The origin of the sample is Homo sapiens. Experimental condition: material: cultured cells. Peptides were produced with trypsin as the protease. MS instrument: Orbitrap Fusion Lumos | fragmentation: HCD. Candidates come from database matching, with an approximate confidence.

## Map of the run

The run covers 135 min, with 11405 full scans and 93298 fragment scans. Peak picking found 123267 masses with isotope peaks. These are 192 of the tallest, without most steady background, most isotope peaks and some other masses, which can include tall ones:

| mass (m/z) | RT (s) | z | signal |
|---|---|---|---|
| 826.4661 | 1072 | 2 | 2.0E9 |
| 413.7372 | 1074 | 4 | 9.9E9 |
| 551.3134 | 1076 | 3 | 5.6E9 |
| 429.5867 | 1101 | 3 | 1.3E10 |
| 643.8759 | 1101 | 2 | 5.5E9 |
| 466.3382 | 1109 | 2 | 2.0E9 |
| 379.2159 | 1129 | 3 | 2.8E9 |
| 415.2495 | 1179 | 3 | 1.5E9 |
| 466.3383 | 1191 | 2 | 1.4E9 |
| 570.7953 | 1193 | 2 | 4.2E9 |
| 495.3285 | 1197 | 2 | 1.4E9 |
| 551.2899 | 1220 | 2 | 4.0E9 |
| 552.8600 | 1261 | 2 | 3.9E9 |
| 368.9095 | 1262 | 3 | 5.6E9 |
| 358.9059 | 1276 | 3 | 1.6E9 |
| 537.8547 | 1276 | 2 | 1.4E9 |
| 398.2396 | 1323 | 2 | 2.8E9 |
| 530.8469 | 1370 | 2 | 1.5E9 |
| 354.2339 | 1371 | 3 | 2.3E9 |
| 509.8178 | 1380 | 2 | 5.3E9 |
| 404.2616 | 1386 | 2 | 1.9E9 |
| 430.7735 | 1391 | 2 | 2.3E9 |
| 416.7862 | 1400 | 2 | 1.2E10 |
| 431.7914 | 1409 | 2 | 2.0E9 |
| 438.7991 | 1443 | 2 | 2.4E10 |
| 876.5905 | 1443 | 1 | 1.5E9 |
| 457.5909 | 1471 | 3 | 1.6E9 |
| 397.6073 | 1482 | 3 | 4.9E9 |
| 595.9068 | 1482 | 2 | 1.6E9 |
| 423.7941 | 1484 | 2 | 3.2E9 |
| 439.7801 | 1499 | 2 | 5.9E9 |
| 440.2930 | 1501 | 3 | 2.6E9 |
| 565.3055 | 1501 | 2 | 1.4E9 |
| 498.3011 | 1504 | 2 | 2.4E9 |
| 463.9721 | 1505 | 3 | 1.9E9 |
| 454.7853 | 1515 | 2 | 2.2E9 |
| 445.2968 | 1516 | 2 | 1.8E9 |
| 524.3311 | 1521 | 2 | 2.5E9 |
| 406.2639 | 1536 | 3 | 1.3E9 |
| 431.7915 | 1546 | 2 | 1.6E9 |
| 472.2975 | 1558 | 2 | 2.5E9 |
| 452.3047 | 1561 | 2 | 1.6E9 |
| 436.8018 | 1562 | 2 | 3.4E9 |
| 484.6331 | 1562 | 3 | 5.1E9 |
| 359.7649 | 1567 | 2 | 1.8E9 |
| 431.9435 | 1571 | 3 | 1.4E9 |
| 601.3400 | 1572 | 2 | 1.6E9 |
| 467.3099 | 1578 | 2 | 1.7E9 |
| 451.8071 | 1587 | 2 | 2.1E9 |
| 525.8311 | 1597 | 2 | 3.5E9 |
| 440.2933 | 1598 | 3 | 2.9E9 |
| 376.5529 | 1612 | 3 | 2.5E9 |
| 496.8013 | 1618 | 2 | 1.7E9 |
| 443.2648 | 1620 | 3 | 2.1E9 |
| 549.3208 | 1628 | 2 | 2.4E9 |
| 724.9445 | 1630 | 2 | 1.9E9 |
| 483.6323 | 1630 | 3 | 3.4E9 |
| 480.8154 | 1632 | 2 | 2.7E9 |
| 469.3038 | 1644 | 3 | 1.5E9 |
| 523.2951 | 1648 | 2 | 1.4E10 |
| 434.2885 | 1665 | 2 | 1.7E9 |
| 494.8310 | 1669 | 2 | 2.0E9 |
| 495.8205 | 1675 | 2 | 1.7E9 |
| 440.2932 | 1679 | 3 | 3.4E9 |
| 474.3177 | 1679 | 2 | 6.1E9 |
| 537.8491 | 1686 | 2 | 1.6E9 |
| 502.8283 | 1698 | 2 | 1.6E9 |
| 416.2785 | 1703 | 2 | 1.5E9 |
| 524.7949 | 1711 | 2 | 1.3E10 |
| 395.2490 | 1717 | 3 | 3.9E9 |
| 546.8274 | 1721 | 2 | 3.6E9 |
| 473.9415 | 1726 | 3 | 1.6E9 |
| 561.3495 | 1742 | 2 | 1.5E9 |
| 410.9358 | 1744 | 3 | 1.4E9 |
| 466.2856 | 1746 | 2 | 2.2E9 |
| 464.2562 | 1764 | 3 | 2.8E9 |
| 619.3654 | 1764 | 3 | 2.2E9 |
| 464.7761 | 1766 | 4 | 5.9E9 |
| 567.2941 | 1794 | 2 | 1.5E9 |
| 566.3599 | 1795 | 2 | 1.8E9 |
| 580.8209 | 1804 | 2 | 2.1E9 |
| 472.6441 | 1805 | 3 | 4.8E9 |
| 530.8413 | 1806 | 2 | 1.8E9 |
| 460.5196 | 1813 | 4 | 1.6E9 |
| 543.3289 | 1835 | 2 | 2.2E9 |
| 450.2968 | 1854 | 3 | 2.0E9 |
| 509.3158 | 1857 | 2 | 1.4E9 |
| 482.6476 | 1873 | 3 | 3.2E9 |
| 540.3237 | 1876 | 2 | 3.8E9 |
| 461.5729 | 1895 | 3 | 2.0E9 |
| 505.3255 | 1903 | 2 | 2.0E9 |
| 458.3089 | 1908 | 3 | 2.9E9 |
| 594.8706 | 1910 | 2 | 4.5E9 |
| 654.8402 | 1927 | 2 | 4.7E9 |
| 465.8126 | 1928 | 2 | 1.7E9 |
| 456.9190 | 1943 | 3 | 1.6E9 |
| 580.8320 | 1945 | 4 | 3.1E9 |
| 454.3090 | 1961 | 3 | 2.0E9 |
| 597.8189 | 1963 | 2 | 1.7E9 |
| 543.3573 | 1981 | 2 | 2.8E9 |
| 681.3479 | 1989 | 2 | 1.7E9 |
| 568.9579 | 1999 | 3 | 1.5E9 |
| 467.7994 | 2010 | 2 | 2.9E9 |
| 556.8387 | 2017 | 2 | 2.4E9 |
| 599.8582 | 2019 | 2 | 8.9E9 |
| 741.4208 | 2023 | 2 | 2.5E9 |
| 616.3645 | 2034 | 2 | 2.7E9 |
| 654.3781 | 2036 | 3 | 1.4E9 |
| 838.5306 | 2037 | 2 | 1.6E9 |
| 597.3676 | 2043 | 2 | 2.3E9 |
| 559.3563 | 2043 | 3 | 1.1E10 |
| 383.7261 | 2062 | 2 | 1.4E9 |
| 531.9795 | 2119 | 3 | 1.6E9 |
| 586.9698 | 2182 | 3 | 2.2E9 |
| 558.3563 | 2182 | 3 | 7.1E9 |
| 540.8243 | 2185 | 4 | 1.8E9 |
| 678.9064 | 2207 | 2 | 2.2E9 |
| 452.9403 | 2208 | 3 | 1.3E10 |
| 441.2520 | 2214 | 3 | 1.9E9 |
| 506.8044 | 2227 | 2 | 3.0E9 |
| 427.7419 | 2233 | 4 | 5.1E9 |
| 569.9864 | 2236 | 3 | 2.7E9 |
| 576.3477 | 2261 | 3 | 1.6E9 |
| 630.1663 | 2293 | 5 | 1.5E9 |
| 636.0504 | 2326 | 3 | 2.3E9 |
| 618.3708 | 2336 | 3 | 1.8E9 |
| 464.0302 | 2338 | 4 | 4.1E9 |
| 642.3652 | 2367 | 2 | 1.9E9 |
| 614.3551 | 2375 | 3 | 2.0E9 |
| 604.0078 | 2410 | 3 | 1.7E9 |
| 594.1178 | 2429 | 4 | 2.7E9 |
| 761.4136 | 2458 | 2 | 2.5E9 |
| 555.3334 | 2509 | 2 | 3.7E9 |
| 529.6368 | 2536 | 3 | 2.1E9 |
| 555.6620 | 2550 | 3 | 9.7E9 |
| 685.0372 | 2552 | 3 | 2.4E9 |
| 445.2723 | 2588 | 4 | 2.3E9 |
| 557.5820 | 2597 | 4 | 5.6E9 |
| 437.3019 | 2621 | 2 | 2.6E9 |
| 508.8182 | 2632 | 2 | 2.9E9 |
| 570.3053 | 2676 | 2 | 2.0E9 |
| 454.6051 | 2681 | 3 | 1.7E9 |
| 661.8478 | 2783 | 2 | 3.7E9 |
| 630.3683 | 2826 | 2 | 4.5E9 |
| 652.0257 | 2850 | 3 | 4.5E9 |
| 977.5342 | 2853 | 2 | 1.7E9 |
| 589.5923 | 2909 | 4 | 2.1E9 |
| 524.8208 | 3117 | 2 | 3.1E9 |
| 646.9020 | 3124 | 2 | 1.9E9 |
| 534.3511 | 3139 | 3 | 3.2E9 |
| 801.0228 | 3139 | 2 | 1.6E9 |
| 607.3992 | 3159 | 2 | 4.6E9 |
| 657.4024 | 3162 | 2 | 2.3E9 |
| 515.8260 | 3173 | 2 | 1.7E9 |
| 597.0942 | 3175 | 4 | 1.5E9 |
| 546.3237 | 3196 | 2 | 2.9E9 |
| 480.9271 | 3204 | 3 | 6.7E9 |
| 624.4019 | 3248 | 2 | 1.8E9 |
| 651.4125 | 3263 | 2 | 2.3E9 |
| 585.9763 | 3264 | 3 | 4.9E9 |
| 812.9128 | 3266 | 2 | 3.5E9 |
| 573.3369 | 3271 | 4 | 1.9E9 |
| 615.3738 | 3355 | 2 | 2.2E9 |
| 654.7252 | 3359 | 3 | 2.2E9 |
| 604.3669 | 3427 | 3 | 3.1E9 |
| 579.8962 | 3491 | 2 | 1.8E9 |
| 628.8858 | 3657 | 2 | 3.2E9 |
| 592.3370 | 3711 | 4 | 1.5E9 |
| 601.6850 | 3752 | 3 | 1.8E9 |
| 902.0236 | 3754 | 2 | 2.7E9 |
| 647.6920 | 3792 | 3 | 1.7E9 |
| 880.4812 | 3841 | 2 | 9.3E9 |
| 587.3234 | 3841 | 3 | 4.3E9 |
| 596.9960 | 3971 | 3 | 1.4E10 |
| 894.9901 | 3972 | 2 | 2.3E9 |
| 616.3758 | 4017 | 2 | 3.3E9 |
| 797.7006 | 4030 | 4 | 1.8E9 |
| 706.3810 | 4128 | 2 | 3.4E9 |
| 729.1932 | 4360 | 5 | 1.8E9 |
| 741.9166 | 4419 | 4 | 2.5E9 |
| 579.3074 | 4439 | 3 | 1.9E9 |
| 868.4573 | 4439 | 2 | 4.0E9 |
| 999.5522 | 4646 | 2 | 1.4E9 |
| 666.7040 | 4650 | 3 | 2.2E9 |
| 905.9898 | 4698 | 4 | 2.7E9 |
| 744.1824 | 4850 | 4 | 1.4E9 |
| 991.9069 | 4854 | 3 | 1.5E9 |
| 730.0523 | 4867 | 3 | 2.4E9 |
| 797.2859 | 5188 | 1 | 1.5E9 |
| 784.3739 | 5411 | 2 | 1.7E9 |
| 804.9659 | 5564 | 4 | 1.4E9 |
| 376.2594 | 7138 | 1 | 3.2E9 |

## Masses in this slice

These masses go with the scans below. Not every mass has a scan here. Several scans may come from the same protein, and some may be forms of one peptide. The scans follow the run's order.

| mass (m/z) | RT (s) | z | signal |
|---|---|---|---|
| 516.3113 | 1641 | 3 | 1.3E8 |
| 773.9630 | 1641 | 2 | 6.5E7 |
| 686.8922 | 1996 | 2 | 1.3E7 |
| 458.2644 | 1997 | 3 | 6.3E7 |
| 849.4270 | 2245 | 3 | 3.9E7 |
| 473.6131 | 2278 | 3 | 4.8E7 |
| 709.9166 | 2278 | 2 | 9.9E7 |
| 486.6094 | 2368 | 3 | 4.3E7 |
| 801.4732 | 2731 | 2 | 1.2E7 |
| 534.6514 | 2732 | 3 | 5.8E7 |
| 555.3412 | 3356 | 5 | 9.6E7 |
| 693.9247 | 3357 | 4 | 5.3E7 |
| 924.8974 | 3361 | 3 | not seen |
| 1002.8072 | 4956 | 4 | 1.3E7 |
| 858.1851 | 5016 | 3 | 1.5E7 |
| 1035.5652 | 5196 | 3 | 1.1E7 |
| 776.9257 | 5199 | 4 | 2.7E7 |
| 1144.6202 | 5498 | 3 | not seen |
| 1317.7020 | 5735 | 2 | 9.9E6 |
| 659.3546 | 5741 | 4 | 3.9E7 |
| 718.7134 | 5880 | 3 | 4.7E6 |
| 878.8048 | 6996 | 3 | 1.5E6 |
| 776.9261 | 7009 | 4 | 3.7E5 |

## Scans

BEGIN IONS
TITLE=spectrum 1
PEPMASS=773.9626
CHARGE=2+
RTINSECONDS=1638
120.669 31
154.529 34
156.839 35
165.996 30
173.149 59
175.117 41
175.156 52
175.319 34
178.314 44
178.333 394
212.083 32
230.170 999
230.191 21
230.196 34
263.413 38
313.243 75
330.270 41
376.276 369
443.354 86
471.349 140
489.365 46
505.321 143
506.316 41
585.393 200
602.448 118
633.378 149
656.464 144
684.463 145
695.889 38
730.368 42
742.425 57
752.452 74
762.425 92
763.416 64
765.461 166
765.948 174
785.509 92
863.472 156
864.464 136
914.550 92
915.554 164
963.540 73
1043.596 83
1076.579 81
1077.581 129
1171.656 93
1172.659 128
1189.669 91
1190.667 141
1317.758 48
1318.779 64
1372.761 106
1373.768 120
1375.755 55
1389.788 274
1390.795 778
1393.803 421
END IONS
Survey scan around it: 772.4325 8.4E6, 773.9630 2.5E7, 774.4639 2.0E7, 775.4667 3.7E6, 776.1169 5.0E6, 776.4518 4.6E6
Candidate: K(+229.16)LNVTEQEK(+229.16) (prob. 95%)
Fragment annotation: y(1) = 376.276, y(2) = 505.321, y(3) = 633.378, y(4) = 762.425, y(5) = 863.472, y(7) = 1076.579, y(8) = 1189.669, b(2) = 471.349, b(3) = 585.393, b(4) = 684.463, b(5) = 785.509, b(6) = 914.550, b(8) = 1171.656, a(1) = 330.270, a(2) = 443.354, a(4) = 656.464, precursor-NH3²⁺ = 765.461, cleaved tag = 230.170, b(8) 13C = 1172.659

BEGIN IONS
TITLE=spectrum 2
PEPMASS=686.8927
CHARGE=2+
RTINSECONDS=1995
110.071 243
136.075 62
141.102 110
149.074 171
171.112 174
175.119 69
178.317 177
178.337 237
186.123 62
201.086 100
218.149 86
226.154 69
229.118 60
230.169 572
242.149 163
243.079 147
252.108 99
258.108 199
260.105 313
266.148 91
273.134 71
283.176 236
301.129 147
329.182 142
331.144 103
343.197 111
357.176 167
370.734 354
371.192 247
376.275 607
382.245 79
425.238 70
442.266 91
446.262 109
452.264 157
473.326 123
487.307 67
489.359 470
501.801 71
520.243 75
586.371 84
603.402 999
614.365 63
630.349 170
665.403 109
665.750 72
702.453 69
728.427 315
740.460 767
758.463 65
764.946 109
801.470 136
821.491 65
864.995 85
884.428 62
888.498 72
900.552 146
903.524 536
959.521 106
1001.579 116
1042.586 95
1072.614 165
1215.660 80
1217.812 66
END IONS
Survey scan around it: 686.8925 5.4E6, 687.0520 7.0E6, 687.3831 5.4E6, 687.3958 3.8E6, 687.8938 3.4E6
Candidate: IGAEVYHNLK(+229.16) (prob. 99%)
Fragment annotation: y(1) = 376.275, y(2) = 489.359, y(3) = 603.402, y(4) = 740.460, y(5) = 903.524, y(5)²⁺ = 452.264, y(6)²⁺ = 501.801, y(9)²⁺ = 630.349, b(2) = 171.112, b(3) = 242.149, b(4) = 371.192, b(8) = 884.428, y(3)-NH3 = 586.371, a(4) = 343.197, int(AE) = 201.086, int(EV) = 229.118, int(HN) = 252.108, int(GAE) = 258.108, int(YH-CO) = 273.134, int(YH) = 301.129, int(GAEV) = 357.176, imm. H = 110.071, imm. Y = 136.075, cleaved tag = 230.169

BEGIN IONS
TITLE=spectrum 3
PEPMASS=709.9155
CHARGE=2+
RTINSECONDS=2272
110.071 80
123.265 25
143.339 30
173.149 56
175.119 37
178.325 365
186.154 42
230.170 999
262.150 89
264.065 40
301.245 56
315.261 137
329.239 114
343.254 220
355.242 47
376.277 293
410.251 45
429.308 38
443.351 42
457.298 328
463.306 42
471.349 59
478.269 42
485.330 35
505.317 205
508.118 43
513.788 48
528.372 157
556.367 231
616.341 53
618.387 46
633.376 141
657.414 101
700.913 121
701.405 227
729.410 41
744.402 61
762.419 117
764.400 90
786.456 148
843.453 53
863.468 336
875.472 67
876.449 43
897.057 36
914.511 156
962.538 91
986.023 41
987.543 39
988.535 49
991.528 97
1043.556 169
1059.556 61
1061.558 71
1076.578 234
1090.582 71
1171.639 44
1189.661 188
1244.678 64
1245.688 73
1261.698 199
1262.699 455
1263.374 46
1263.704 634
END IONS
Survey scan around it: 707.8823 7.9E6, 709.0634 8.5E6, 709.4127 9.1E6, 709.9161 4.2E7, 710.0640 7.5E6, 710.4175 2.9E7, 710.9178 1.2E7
Relative to scan 1, this peptide measures about 128.09 Da lighter. The peaks in common include that scan's y(1), y(2), y(3), y(4), y(5) and y(7). Shifted by that mass: scan 1's b(2) to 343.254 (b(1) here), b(3) to 457.298 (b(2) here), b(4) to 556.367 (b(3) here), b(5) to 657.414 (b(4) here), b(6) to 786.456 (b(5) here).
Candidate: (+229.16)-LNVTEQEK(+229.16) (prob. 99%)
Fragment annotation: y(1) = 376.277, y(2) = 505.317, y(3) = 633.376, y(4) = 762.419, y(5) = 863.468, y(6) = 962.538, y(7) = 1076.578, b(1) = 343.254, b(2) = 457.298, b(3) = 556.367, b(4) = 657.414, b(5) = 786.456, b(6) = 914.511, b(7) = 1043.556, y(4)-H2O = 744.402, y(7)-NH3 = 1059.556, a(1) = 315.261, a(3) = 528.372, precursor-H2O²⁺ = 700.913, precursor-NH3²⁺ = 701.405, cleaved tag = 230.170

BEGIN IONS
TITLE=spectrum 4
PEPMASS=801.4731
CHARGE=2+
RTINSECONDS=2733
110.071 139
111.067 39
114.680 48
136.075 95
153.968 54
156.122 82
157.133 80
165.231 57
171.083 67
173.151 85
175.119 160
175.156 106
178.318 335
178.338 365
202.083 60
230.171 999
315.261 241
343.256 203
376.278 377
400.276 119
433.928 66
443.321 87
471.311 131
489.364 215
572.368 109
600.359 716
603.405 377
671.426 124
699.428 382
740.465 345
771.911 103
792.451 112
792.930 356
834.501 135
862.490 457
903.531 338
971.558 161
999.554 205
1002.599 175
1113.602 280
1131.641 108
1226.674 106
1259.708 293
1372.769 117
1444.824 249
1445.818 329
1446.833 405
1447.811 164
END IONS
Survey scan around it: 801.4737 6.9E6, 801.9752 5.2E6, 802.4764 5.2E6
Relative to scan 2, the neutral mass is about 229.16 Da heavier. The peaks in common include that scan's y(1), y(2), y(3), y(4) and y(5). Shifted by that mass: that scan's b(2) to 400.276, b(3) to 471.311, b(4) to 600.359, b(8) to 1113.602.
Candidate: (+229.16)-IGAEVYHNLK(+229.16) (prob. 99%)
Fragment annotation: y(1) = 376.278, y(2) = 489.364, y(3) = 603.405, y(4) = 740.465, y(5) = 903.531, y(6) = 1002.599, y(7) = 1131.641, y(9) = 1259.708, b(1) = 343.256, b(2) = 400.276, b(3) = 471.311, b(4) = 600.359, b(5) = 699.428, b(6) = 862.490, b(7) = 999.554, b(8) = 1113.602, b(9) = 1226.674, a(1) = 315.261, a(3) = 443.321, a(4) = 572.368, a(6) = 834.501, a(7) = 971.558, imm. H = 110.071, imm. Y = 136.075, cleaved tag = 230.171

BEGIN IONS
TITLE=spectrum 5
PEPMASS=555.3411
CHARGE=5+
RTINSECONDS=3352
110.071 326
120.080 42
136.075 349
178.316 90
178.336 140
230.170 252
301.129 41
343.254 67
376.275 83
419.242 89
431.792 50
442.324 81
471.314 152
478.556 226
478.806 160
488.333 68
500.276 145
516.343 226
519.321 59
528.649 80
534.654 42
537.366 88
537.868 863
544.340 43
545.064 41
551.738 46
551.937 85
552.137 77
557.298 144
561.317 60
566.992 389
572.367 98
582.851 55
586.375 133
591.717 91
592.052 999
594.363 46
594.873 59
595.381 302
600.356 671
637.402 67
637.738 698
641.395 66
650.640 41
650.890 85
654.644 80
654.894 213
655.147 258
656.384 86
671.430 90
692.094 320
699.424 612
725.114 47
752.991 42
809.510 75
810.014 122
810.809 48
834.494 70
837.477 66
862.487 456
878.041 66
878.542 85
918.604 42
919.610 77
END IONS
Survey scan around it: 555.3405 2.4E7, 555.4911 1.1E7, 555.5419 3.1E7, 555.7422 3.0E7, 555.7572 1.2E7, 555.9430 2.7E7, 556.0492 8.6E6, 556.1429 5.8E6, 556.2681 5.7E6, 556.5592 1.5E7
Compared with scan 4, the neutral mass is about 1170.74 Da heavier. Shared peaks include that scan's b(1), b(3), b(4), b(5), b(6) and y(1).
Candidate: (+229.16)-IGAEVYHNLK(+229.16)N(+0.98)VIK(+229.16)EK(+229.16) (prob. 95%)
Fragment annotation: y(1) = 376.275, y(3)²⁺ = 431.792, y(4)²⁺ = 488.333, y(5)²⁺ = 537.868, y(6)²⁺ = 595.381, y(7)³⁺ = 516.343, y(9)³⁺ = 592.052, y(10)³⁺ = 637.738, y(11)³⁺ = 692.094, y(12)³⁺ = 725.114, y(15)³⁺ = 810.809, b(1) = 343.254, b(3) = 471.314, b(4) = 600.356, b(5) = 699.424, b(6) = 862.487, b(7)²⁺ = 500.276, b(8)²⁺ = 557.298, b(10)³⁺ = 528.649, b(11)³⁺ = 566.992, y(6)-H2O²⁺ = 586.375, a(5) = 671.430, a(6) = 834.494, precursor-H2O⁵⁺ = 551.738, precursor-NH3⁵⁺ = 551.937, int(YH) = 301.129, imm. H = 110.071, imm. Y = 136.075, cleaved tag = 230.170, precursor-NH3⁵⁺ 13C = 552.137

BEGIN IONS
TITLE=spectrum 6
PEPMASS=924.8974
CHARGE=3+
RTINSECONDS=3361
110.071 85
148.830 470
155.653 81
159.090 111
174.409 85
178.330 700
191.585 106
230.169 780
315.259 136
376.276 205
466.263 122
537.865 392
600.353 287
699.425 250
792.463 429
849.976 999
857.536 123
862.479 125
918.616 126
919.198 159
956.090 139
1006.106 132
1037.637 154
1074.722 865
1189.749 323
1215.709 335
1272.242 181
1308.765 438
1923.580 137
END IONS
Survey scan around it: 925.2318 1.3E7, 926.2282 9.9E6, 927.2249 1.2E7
Same neutral mass as scan 5, at another charge and at about the same time. The peaks in common include that scan's b(4), b(5), b(6), y(1) and y(5)²⁺.
Candidate: (+229.16)-IGAEVYHNLK(+229.16)N(+0.98)VIK(+229.16)EK(+229.16) (prob. 90%)
Fragment annotation: y(1) = 376.276, y(5) = 1074.722, y(5)²⁺ = 537.865, y(6) = 1189.749, y(10)²⁺ = 956.090, y(11)²⁺ = 1037.637, y(15)²⁺ = 1215.709, b(4) = 600.353, b(5) = 699.425, b(6) = 862.479, b(10)²⁺ = 792.463, b(11)²⁺ = 849.976, a(1) = 315.259, imm. H = 110.071, cleaved tag = 230.169

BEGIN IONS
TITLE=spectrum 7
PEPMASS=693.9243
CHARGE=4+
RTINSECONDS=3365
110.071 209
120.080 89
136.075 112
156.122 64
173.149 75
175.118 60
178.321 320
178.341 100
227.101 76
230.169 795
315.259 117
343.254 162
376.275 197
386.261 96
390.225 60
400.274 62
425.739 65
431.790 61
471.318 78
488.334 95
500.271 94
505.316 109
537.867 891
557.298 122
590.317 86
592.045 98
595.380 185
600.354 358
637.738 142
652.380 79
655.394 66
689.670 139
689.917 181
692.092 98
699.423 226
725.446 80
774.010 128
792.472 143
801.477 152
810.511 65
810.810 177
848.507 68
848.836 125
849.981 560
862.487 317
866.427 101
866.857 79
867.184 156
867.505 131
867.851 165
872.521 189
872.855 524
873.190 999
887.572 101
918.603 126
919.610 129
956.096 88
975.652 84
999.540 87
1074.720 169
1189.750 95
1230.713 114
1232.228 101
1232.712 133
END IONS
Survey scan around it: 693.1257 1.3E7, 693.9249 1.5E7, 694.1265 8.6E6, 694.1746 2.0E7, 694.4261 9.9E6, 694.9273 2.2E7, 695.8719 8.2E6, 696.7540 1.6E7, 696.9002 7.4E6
Same neutral mass as scan 5, in a different charge state and at about the same time. Recurring here: that scan's y(3)²⁺, y(4)²⁺, y(5)²⁺, y(6)²⁺, y(9)³⁺, y(10)³⁺, y(11)³⁺ and y(15)³⁺.
Candidate: (+229.16)-IGAEVYHNLK(+229.16)N(+0.98)VIK(+229.16)EK(+229.16) (prob. 99%)
Fragment annotation: y(1) = 376.275, y(2) = 505.316, y(3)²⁺ = 431.790, y(4) = 975.652, y(4)²⁺ = 488.334, y(5) = 1074.720, y(5)²⁺ = 537.867, y(6) = 1189.750, y(6)²⁺ = 595.380, y(7)²⁺ = 774.010, y(9)²⁺ = 887.572, y(9)³⁺ = 592.045, y(10)²⁺ = 956.096, y(10)³⁺ = 637.738, y(11)³⁺ = 692.092, y(15)³⁺ = 810.810, b(1) = 343.254, b(2) = 400.274, b(3) = 471.318, b(4) = 600.354, b(5) = 699.423, b(6) = 862.487, b(7) = 999.540, b(7)²⁺ = 500.271, b(8)²⁺ = 557.298, b(10)²⁺ = 792.472, b(11)²⁺ = 849.981, a(1) = 315.259, precursor-NH3⁴⁺ = 689.670, imm. H = 110.071, imm. Y = 136.075, cleaved tag = 230.169, precursor-NH3⁴⁺ 13C = 689.917

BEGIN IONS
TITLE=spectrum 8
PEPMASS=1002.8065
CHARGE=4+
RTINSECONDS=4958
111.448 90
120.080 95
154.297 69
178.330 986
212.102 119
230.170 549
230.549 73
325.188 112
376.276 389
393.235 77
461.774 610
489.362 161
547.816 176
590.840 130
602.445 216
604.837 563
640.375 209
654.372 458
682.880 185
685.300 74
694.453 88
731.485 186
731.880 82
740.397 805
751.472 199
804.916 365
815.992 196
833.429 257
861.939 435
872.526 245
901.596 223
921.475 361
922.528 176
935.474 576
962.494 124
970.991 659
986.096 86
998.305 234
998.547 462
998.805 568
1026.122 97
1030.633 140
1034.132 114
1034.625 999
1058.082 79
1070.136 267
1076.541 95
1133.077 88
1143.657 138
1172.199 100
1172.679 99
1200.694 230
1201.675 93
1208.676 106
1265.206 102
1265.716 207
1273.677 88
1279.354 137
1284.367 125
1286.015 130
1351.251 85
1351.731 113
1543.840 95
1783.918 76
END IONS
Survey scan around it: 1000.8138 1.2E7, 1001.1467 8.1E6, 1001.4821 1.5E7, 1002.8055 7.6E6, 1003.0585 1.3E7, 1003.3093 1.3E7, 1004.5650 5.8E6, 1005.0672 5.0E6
Candidate: (+229.16)-YGK(+229.16)DATNVGDEGGFAPNILENK(+229.16)EGLELLK(+229.16) (prob. 99%)
Fragment annotation: y(1) = 376.276, y(2) = 489.362, y(3) = 602.445, y(4) = 731.485, y(6) = 901.596, y(7) = 1030.633, y(8)²⁺ = 694.453, y(9)²⁺ = 751.472, y(10)²⁺ = 815.992, y(11)²⁺ = 872.526, y(13)²⁺ = 986.096, y(14)²⁺ = 1034.625, y(15)²⁺ = 1070.136, y(17)²⁺ = 1172.199, y(18)²⁺ = 1200.694, y(19)²⁺ = 1265.206, y(21)²⁺ = 1351.251, y(25)²⁺ = 1543.840, b(1) = 393.235, b(4)²⁺ = 461.774, b(6)²⁺ = 547.816, b(7) = 1208.676, b(7)²⁺ = 604.837, b(8)²⁺ = 654.372, b(9)²⁺ = 682.880, b(10)²⁺ = 740.397, b(11)²⁺ = 804.916, b(12)²⁺ = 833.429, b(13)²⁺ = 861.939, b(14)²⁺ = 935.474, b(15)²⁺ = 970.991, b(17)²⁺ = 1076.541, b(18)²⁺ = 1133.077, y(14)-NH3²⁺ = 1026.122, b(10)-NH3²⁺ = 731.880, precursor-H2O⁴⁺ = 998.305, precursor-NH3⁴⁺ = 998.547, int(PN) = 212.102, int(PNI) = 325.188, imm. F = 120.080, cleaved tag = 230.170, precursor-NH3⁴⁺ 13C = 998.805, y(19)²⁺ 13C = 1265.716

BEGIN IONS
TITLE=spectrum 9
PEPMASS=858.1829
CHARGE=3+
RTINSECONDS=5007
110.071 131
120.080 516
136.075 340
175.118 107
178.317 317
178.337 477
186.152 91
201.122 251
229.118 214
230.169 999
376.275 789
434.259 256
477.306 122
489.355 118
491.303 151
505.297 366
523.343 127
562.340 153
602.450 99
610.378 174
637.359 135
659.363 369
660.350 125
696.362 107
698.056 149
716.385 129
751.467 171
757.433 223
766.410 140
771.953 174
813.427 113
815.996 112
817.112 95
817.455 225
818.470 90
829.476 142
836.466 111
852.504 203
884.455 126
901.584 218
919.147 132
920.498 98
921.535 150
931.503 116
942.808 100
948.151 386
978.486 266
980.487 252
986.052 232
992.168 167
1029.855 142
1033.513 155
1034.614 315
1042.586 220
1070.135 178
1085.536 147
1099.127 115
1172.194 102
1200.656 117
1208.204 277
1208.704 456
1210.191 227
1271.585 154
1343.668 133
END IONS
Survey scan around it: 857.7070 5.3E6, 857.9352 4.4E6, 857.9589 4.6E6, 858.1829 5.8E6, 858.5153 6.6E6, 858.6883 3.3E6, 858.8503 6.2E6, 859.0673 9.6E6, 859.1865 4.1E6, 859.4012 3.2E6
Against scan 8, the neutral mass is about 1435.67 Da lighter. Shared peaks include that scan's y(1), y(2), y(3), y(6), y(9)²⁺, y(10)²⁺, y(14)²⁺ and y(15)²⁺.
Candidate: (+229.16)-GFAPNILENK(+229.16)EGLELLK(+229.16) (prob. 99%)
Fragment annotation: y(1) = 376.275, y(2) = 489.355, y(3) = 602.450, y(6) = 901.584, y(9)²⁺ = 751.467, y(10)²⁺ = 815.996, y(14)²⁺ = 1034.614, y(15)²⁺ = 1070.135, b(2) = 434.259, b(3) = 505.297, b(5) = 716.385, b(6) = 829.476, b(10)²⁺ = 771.953, b(11)²⁺ = 836.466, b(13)²⁺ = 921.535, b(14)²⁺ = 986.052, b(15)²⁺ = 1042.586, b(16)²⁺ = 1099.127, a(3) = 477.306, precursor-NH3³⁺ = 852.504, imm. F = 120.080, cleaved tag = 230.169

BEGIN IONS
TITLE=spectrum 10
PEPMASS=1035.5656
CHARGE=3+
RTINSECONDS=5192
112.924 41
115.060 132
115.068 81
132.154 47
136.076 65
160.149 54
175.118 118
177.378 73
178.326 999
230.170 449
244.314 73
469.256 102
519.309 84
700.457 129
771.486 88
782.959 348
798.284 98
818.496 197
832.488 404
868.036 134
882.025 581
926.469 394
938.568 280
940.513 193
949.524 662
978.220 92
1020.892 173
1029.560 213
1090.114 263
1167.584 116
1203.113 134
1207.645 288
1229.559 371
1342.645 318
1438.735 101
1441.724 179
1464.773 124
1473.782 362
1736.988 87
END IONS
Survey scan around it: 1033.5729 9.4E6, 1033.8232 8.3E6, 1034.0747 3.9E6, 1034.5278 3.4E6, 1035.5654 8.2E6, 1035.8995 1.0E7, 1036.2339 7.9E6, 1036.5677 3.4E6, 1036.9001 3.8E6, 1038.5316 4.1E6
Candidate: TAIGK(+229.16)AGYTDK(+229.16)VVIGMDVAASEFFR (prob. 90%)
Fragment annotation: y(1) = 175.118, y(3) = 469.256, y(8) = 926.469, y(11) = 1229.559, y(12) = 1342.645, y(13) = 1441.724, y(15)²⁺ = 949.524, y(19)²⁺ = 1167.584, y(20)²⁺ = 1203.113, b(5) = 700.457, b(6) = 771.486, b(10) = 1207.645, b(11)²⁺ = 782.959, b(12)²⁺ = 832.488, b(13)²⁺ = 882.025, b(14)²⁺ = 938.568, b(17)²⁺ = 1090.114, y(15)-H2O²⁺ = 940.513, precursor-H2O³⁺ = 1029.560, imm. Y = 136.076, cleaved tag = 230.170

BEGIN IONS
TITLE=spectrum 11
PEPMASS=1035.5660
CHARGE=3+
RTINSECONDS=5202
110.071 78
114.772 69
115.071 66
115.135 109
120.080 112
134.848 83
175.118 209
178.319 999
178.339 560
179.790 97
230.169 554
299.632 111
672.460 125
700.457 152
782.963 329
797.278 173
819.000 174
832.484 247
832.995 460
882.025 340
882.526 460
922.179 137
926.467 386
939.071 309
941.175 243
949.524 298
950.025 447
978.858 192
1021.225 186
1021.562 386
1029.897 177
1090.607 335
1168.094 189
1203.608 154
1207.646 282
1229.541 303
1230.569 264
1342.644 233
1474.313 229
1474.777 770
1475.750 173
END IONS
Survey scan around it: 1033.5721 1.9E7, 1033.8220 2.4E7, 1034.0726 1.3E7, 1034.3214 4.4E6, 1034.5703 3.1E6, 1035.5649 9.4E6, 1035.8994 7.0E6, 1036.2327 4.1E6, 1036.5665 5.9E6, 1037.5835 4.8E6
The same precursor as scan 10 and at about the same time. The peaks in common include that scan's b(11)²⁺, b(12)²⁺, b(13)²⁺, y(1), y(8), y(11), y(12) and y(15)²⁺.
Candidate: TAIGK(+229.16)AGYTDK(+229.16)VVIGMDVAASEFFR (prob. 90%)
Fragment annotation: y(1) = 175.118, y(8) = 926.467, y(11) = 1229.541, y(12) = 1342.644, y(15)²⁺ = 949.524, b(5) = 700.457, b(10) = 1207.646, b(11)²⁺ = 782.963, b(12)²⁺ = 832.484, b(13)²⁺ = 882.025, a(5) = 672.460, precursor-NH3³⁺ = 1029.897, imm. F = 120.080, cleaved tag = 230.169, b(13)²⁺ 13C = 882.526, y(15)²⁺ 13C = 950.025

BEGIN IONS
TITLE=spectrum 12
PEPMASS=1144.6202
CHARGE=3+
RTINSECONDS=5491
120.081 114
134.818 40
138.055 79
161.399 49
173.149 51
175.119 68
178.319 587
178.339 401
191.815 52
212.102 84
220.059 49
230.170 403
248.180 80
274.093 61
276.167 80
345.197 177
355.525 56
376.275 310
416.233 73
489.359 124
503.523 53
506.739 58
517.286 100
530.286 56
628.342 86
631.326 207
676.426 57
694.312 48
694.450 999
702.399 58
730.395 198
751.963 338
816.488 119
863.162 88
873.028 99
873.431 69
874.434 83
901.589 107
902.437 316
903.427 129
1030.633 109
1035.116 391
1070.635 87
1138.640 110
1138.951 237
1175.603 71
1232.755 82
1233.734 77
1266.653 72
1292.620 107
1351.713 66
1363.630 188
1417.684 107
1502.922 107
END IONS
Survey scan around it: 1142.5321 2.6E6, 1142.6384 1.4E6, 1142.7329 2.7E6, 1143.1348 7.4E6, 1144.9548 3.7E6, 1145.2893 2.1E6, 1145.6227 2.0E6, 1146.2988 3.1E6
Against scan 8, this peptide measures about 576.36 Da lighter. Shared peaks include that scan's y(1), y(2), y(6), y(7) and y(8)²⁺.
Candidate: (+229.16)-DATNVGDEGGFAPNILEN(+0.98)K(+229.16)EGLELLK(+229.16) (prob. 99%)
Fragment annotation: y(1) = 376.275, y(2) = 489.359, y(6) = 901.589, y(7) = 1030.633, y(8)²⁺ = 694.450, y(9) = 1502.922, y(9)²⁺ = 751.963, y(10)²⁺ = 816.488, y(11)²⁺ = 873.028, y(14)²⁺ = 1035.116, y(15)²⁺ = 1070.635, b(1) = 345.197, b(2) = 416.233, b(3) = 517.286, b(4) = 631.326, b(5) = 730.395, b(7) = 902.437, b(12) = 1363.630, a(5) = 702.399, precursor-NH3³⁺ = 1138.951, int(PN) = 212.102, imm. F = 120.081, cleaved tag = 230.170

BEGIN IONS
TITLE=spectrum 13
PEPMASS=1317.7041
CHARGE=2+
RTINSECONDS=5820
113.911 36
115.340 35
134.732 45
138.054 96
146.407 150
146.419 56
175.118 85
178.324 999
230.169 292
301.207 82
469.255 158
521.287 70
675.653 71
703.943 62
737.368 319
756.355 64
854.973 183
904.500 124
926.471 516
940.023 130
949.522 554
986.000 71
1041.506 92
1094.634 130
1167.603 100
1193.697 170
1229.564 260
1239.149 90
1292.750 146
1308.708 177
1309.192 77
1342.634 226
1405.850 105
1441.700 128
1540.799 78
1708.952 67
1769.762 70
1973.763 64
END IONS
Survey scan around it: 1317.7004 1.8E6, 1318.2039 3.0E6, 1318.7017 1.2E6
Against scan 10, this peptide measures about 470.28 Da lighter. Recurring here: scan 10's y(1), y(3), y(8), y(11), y(12), y(13), y(15)²⁺ and y(19)²⁺. Moved by the same mass, divided by the ion's charge: that scan's b(6) to 301.207 (b(1) here), b(10) to 737.368 (b(5) here), b(17)²⁺ to 854.973 (b(12)²⁺ here).
Candidate: (+229.16)-AGYTDK(+229.16)VVIGMDVAASEFFR (prob. 99%)
Fragment annotation: y(1) = 175.118, y(3) = 469.255, y(6) = 756.355, y(8) = 926.471, y(9) = 1041.506, y(11) = 1229.564, y(12) = 1342.634, y(13) = 1441.700, y(14) = 1540.799, y(15)²⁺ = 949.522, y(19)²⁺ = 1167.603, b(1) = 301.207, b(3) = 521.287, b(5) = 737.368, b(6) = 1094.634, b(7) = 1193.697, b(8) = 1292.750, b(9) = 1405.850, b(12) = 1708.952, b(12)²⁺ = 854.973, b(13)²⁺ = 904.500, b(14)²⁺ = 940.023, precursor-H2O²⁺ = 1308.708, precursor-NH3²⁺ = 1309.192, cleaved tag = 230.169

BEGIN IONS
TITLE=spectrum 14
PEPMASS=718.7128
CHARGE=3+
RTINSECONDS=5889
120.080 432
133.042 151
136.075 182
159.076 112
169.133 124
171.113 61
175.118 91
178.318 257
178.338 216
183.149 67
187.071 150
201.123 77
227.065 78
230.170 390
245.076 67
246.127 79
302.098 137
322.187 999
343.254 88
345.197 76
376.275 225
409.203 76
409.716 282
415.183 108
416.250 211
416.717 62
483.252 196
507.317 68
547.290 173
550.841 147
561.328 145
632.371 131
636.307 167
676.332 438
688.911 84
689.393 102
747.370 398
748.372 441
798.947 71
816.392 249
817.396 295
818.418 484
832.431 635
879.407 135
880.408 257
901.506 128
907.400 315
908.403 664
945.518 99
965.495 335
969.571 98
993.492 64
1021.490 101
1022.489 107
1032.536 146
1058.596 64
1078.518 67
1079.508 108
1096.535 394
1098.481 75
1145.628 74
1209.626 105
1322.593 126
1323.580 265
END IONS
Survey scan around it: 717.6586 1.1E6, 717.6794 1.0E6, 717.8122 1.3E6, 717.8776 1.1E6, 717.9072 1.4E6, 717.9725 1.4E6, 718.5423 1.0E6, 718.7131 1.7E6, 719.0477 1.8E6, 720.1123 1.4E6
Candidate: (+229.16)-LAM(+15.99)QEFMILPVGAAN(+0.98)FR (prob. 95%)
Fragment annotation: y(1) = 175.118, y(2) = 322.187, y(6) = 636.307, y(8) = 832.431, y(8)²⁺ = 416.717, y(9) = 945.518, y(10) = 1058.596, b(1) = 343.254, b(3) = 561.328, b(4) = 689.393, b(5) = 818.418, b(6) = 965.495, b(7) = 1096.535, b(8) = 1209.626, b(7)-CH4SO = 1032.536, b(7)-H2O = 1078.518, b(7)-NH3 = 1079.508, b(8)-CH4SO = 1145.628, imm. F = 120.080, cleaved tag = 230.170

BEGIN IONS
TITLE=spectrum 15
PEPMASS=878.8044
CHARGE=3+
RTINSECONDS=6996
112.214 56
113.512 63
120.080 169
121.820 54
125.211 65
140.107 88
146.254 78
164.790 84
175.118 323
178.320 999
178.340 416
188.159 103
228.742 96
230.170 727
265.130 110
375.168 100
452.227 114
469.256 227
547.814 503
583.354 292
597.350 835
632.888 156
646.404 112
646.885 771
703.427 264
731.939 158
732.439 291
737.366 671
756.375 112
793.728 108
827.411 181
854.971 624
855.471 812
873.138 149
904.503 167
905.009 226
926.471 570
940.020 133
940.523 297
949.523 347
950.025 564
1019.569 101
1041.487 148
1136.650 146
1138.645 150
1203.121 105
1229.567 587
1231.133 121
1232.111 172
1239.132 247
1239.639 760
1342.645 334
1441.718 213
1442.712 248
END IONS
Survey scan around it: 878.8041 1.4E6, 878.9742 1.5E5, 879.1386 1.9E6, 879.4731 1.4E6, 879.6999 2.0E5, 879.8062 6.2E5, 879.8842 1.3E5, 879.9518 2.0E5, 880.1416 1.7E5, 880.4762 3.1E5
Same neutral mass as scan 13, in a different charge state, but 20 min later. Shared peaks include scan 13's y(1), y(3), y(8), y(9), y(11), y(12), y(13) and y(15)²⁺.
Candidate: (+229.16)-AGYTDK(+229.16)VVIGMDVAASEFFR (prob. 99%)
Fragment annotation: y(1) = 175.118, y(3) = 469.256, y(6) = 756.375, y(7) = 827.411, y(8) = 926.471, y(9) = 1041.487, y(11) = 1229.567, y(12) = 1342.645, y(13) = 1441.718, y(15)²⁺ = 949.523, b(5) = 737.366, b(6)²⁺ = 547.814, b(7)²⁺ = 597.350, b(8)²⁺ = 646.885, b(9)²⁺ = 703.427, b(10)²⁺ = 731.939, b(12)²⁺ = 854.971, b(13)²⁺ = 904.503, b(14)²⁺ = 940.020, y(3)-NH3 = 452.227, y(15)-H2O²⁺ = 940.523, precursor-NH3³⁺ = 873.138, imm. F = 120.080, cleaved tag = 230.170, b(12)²⁺ 13C = 855.471, b(13)²⁺ 13C = 905.009, y(15)²⁺ 13C = 950.025, y(13) 13C = 1442.712

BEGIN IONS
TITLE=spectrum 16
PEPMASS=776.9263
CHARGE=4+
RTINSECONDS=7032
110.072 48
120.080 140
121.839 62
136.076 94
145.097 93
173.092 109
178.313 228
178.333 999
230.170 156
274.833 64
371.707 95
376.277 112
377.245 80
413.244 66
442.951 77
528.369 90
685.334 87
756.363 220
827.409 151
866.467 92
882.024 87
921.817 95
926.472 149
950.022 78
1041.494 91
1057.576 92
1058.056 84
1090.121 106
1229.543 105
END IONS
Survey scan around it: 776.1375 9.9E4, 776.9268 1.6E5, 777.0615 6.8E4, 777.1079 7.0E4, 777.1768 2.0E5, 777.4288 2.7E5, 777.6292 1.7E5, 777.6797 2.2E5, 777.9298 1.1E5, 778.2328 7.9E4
The same neutral mass as scan 11, in a different charge state, but 30 min later. The peaks in common include scan 11's b(13)²⁺, y(8) and y(11).
Candidate: TAIGK(+229.16)AGYTDK(+229.16)VVIGMDVAASEFFR (prob. 90%)
Fragment annotation: y(5) = 685.334, y(6) = 756.363, y(7) = 827.409, y(8) = 926.472, y(9) = 1041.494, y(11) = 1229.543, y(17)²⁺ = 1057.576, b(2) = 173.092, b(13)²⁺ = 882.024, b(17)²⁺ = 1090.121, b(6)-H2O²⁺ = 377.245, a(2) = 145.097, int(IGK(+229.16)) = 528.369, imm. F = 120.080, imm. Y = 136.076, cleaved tag = 230.170

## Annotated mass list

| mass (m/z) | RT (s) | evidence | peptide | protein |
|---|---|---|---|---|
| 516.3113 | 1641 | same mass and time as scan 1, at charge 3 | K(+229.16)LNVTEQEK(+229.16) | ENO1 |
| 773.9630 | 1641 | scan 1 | K(+229.16)LNVTEQEK(+229.16) | ENO1 |
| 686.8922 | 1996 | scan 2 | IGAEVYHNLK(+229.16) | ENO1 |
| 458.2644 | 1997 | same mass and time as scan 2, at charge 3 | IGAEVYHNLK(+229.16) | ENO1 |
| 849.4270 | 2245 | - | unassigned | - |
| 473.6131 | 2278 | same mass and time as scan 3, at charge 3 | (+229.16)-LNVTEQEK(+229.16) | ENO1 |
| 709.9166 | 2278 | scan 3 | (+229.16)-LNVTEQEK(+229.16) | ENO1 |
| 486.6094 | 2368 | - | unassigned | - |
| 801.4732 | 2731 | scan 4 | (+229.16)-IGAEVYHNLK(+229.16) | ENO1 |
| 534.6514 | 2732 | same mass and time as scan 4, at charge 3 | (+229.16)-IGAEVYHNLK(+229.16) | ENO1 |
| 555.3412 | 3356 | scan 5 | (+229.16)-IGAEVYHNLK(+229.16)N(+0.98)VIK(+229.16)EK(+229.16) | ENO1 |
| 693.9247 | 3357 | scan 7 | (+229.16)-IGAEVYHNLK(+229.16)N(+0.98)VIK(+229.16)EK(+229.16) | ENO1 |
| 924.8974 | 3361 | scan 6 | (+229.16)-IGAEVYHNLK(+229.16)N(+0.98)VIK(+229.16)EK(+229.16) | ENO1 |
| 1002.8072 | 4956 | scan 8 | (+229.16)-YGK(+229.16)DATNVGDEGGFAPNILENK(+229.16)EGLELLK(+229.16) | ENO1 |
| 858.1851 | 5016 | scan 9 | (+229.16)-GFAPNILENK(+229.16)EGLELLK(+229.16) | ENO1 |
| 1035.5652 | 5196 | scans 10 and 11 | TAIGK(+229.16)AGYTDK(+229.16)VVIGMDVAASEFFR | ENO1 |
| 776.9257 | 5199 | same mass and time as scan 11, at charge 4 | TAIGK(+229.16)AGYTDK(+229.16)VVIGMDVAASEFFR | ENO1 |
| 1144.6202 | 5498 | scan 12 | (+229.16)-DATNVGDEGGFAPNILEN(+0.98)K(+229.16)EGLELLK(+229.16) | ENO1 |
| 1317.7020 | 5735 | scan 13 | (+229.16)-AGYTDK(+229.16)VVIGMDVAASEFFR | ENO1 |
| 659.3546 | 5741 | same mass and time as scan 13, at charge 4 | (+229.16)-AGYTDK(+229.16)VVIGMDVAASEFFR | ENO1 |
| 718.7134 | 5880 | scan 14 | (+229.16)-LAM(+15.99)QEFMILPVGAAN(+0.98)FR | ENO1 |
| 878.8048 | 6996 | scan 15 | (+229.16)-AGYTDK(+229.16)VVIGMDVAASEFFR | ENO1 |
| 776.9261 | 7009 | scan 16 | TAIGK(+229.16)AGYTDK(+229.16)VVIGMDVAASEFFR | ENO1 |

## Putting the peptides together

- Scans 1, 2, 3, 4, 5, 6, 7, 8, 9, 10, 11, 12, 13, 14, 15 and 16: 10 peptides of Alpha-enolase (ENO1, P06733). These scans cover residues 81-89, 163-179 and 184-253 of its 434 residues.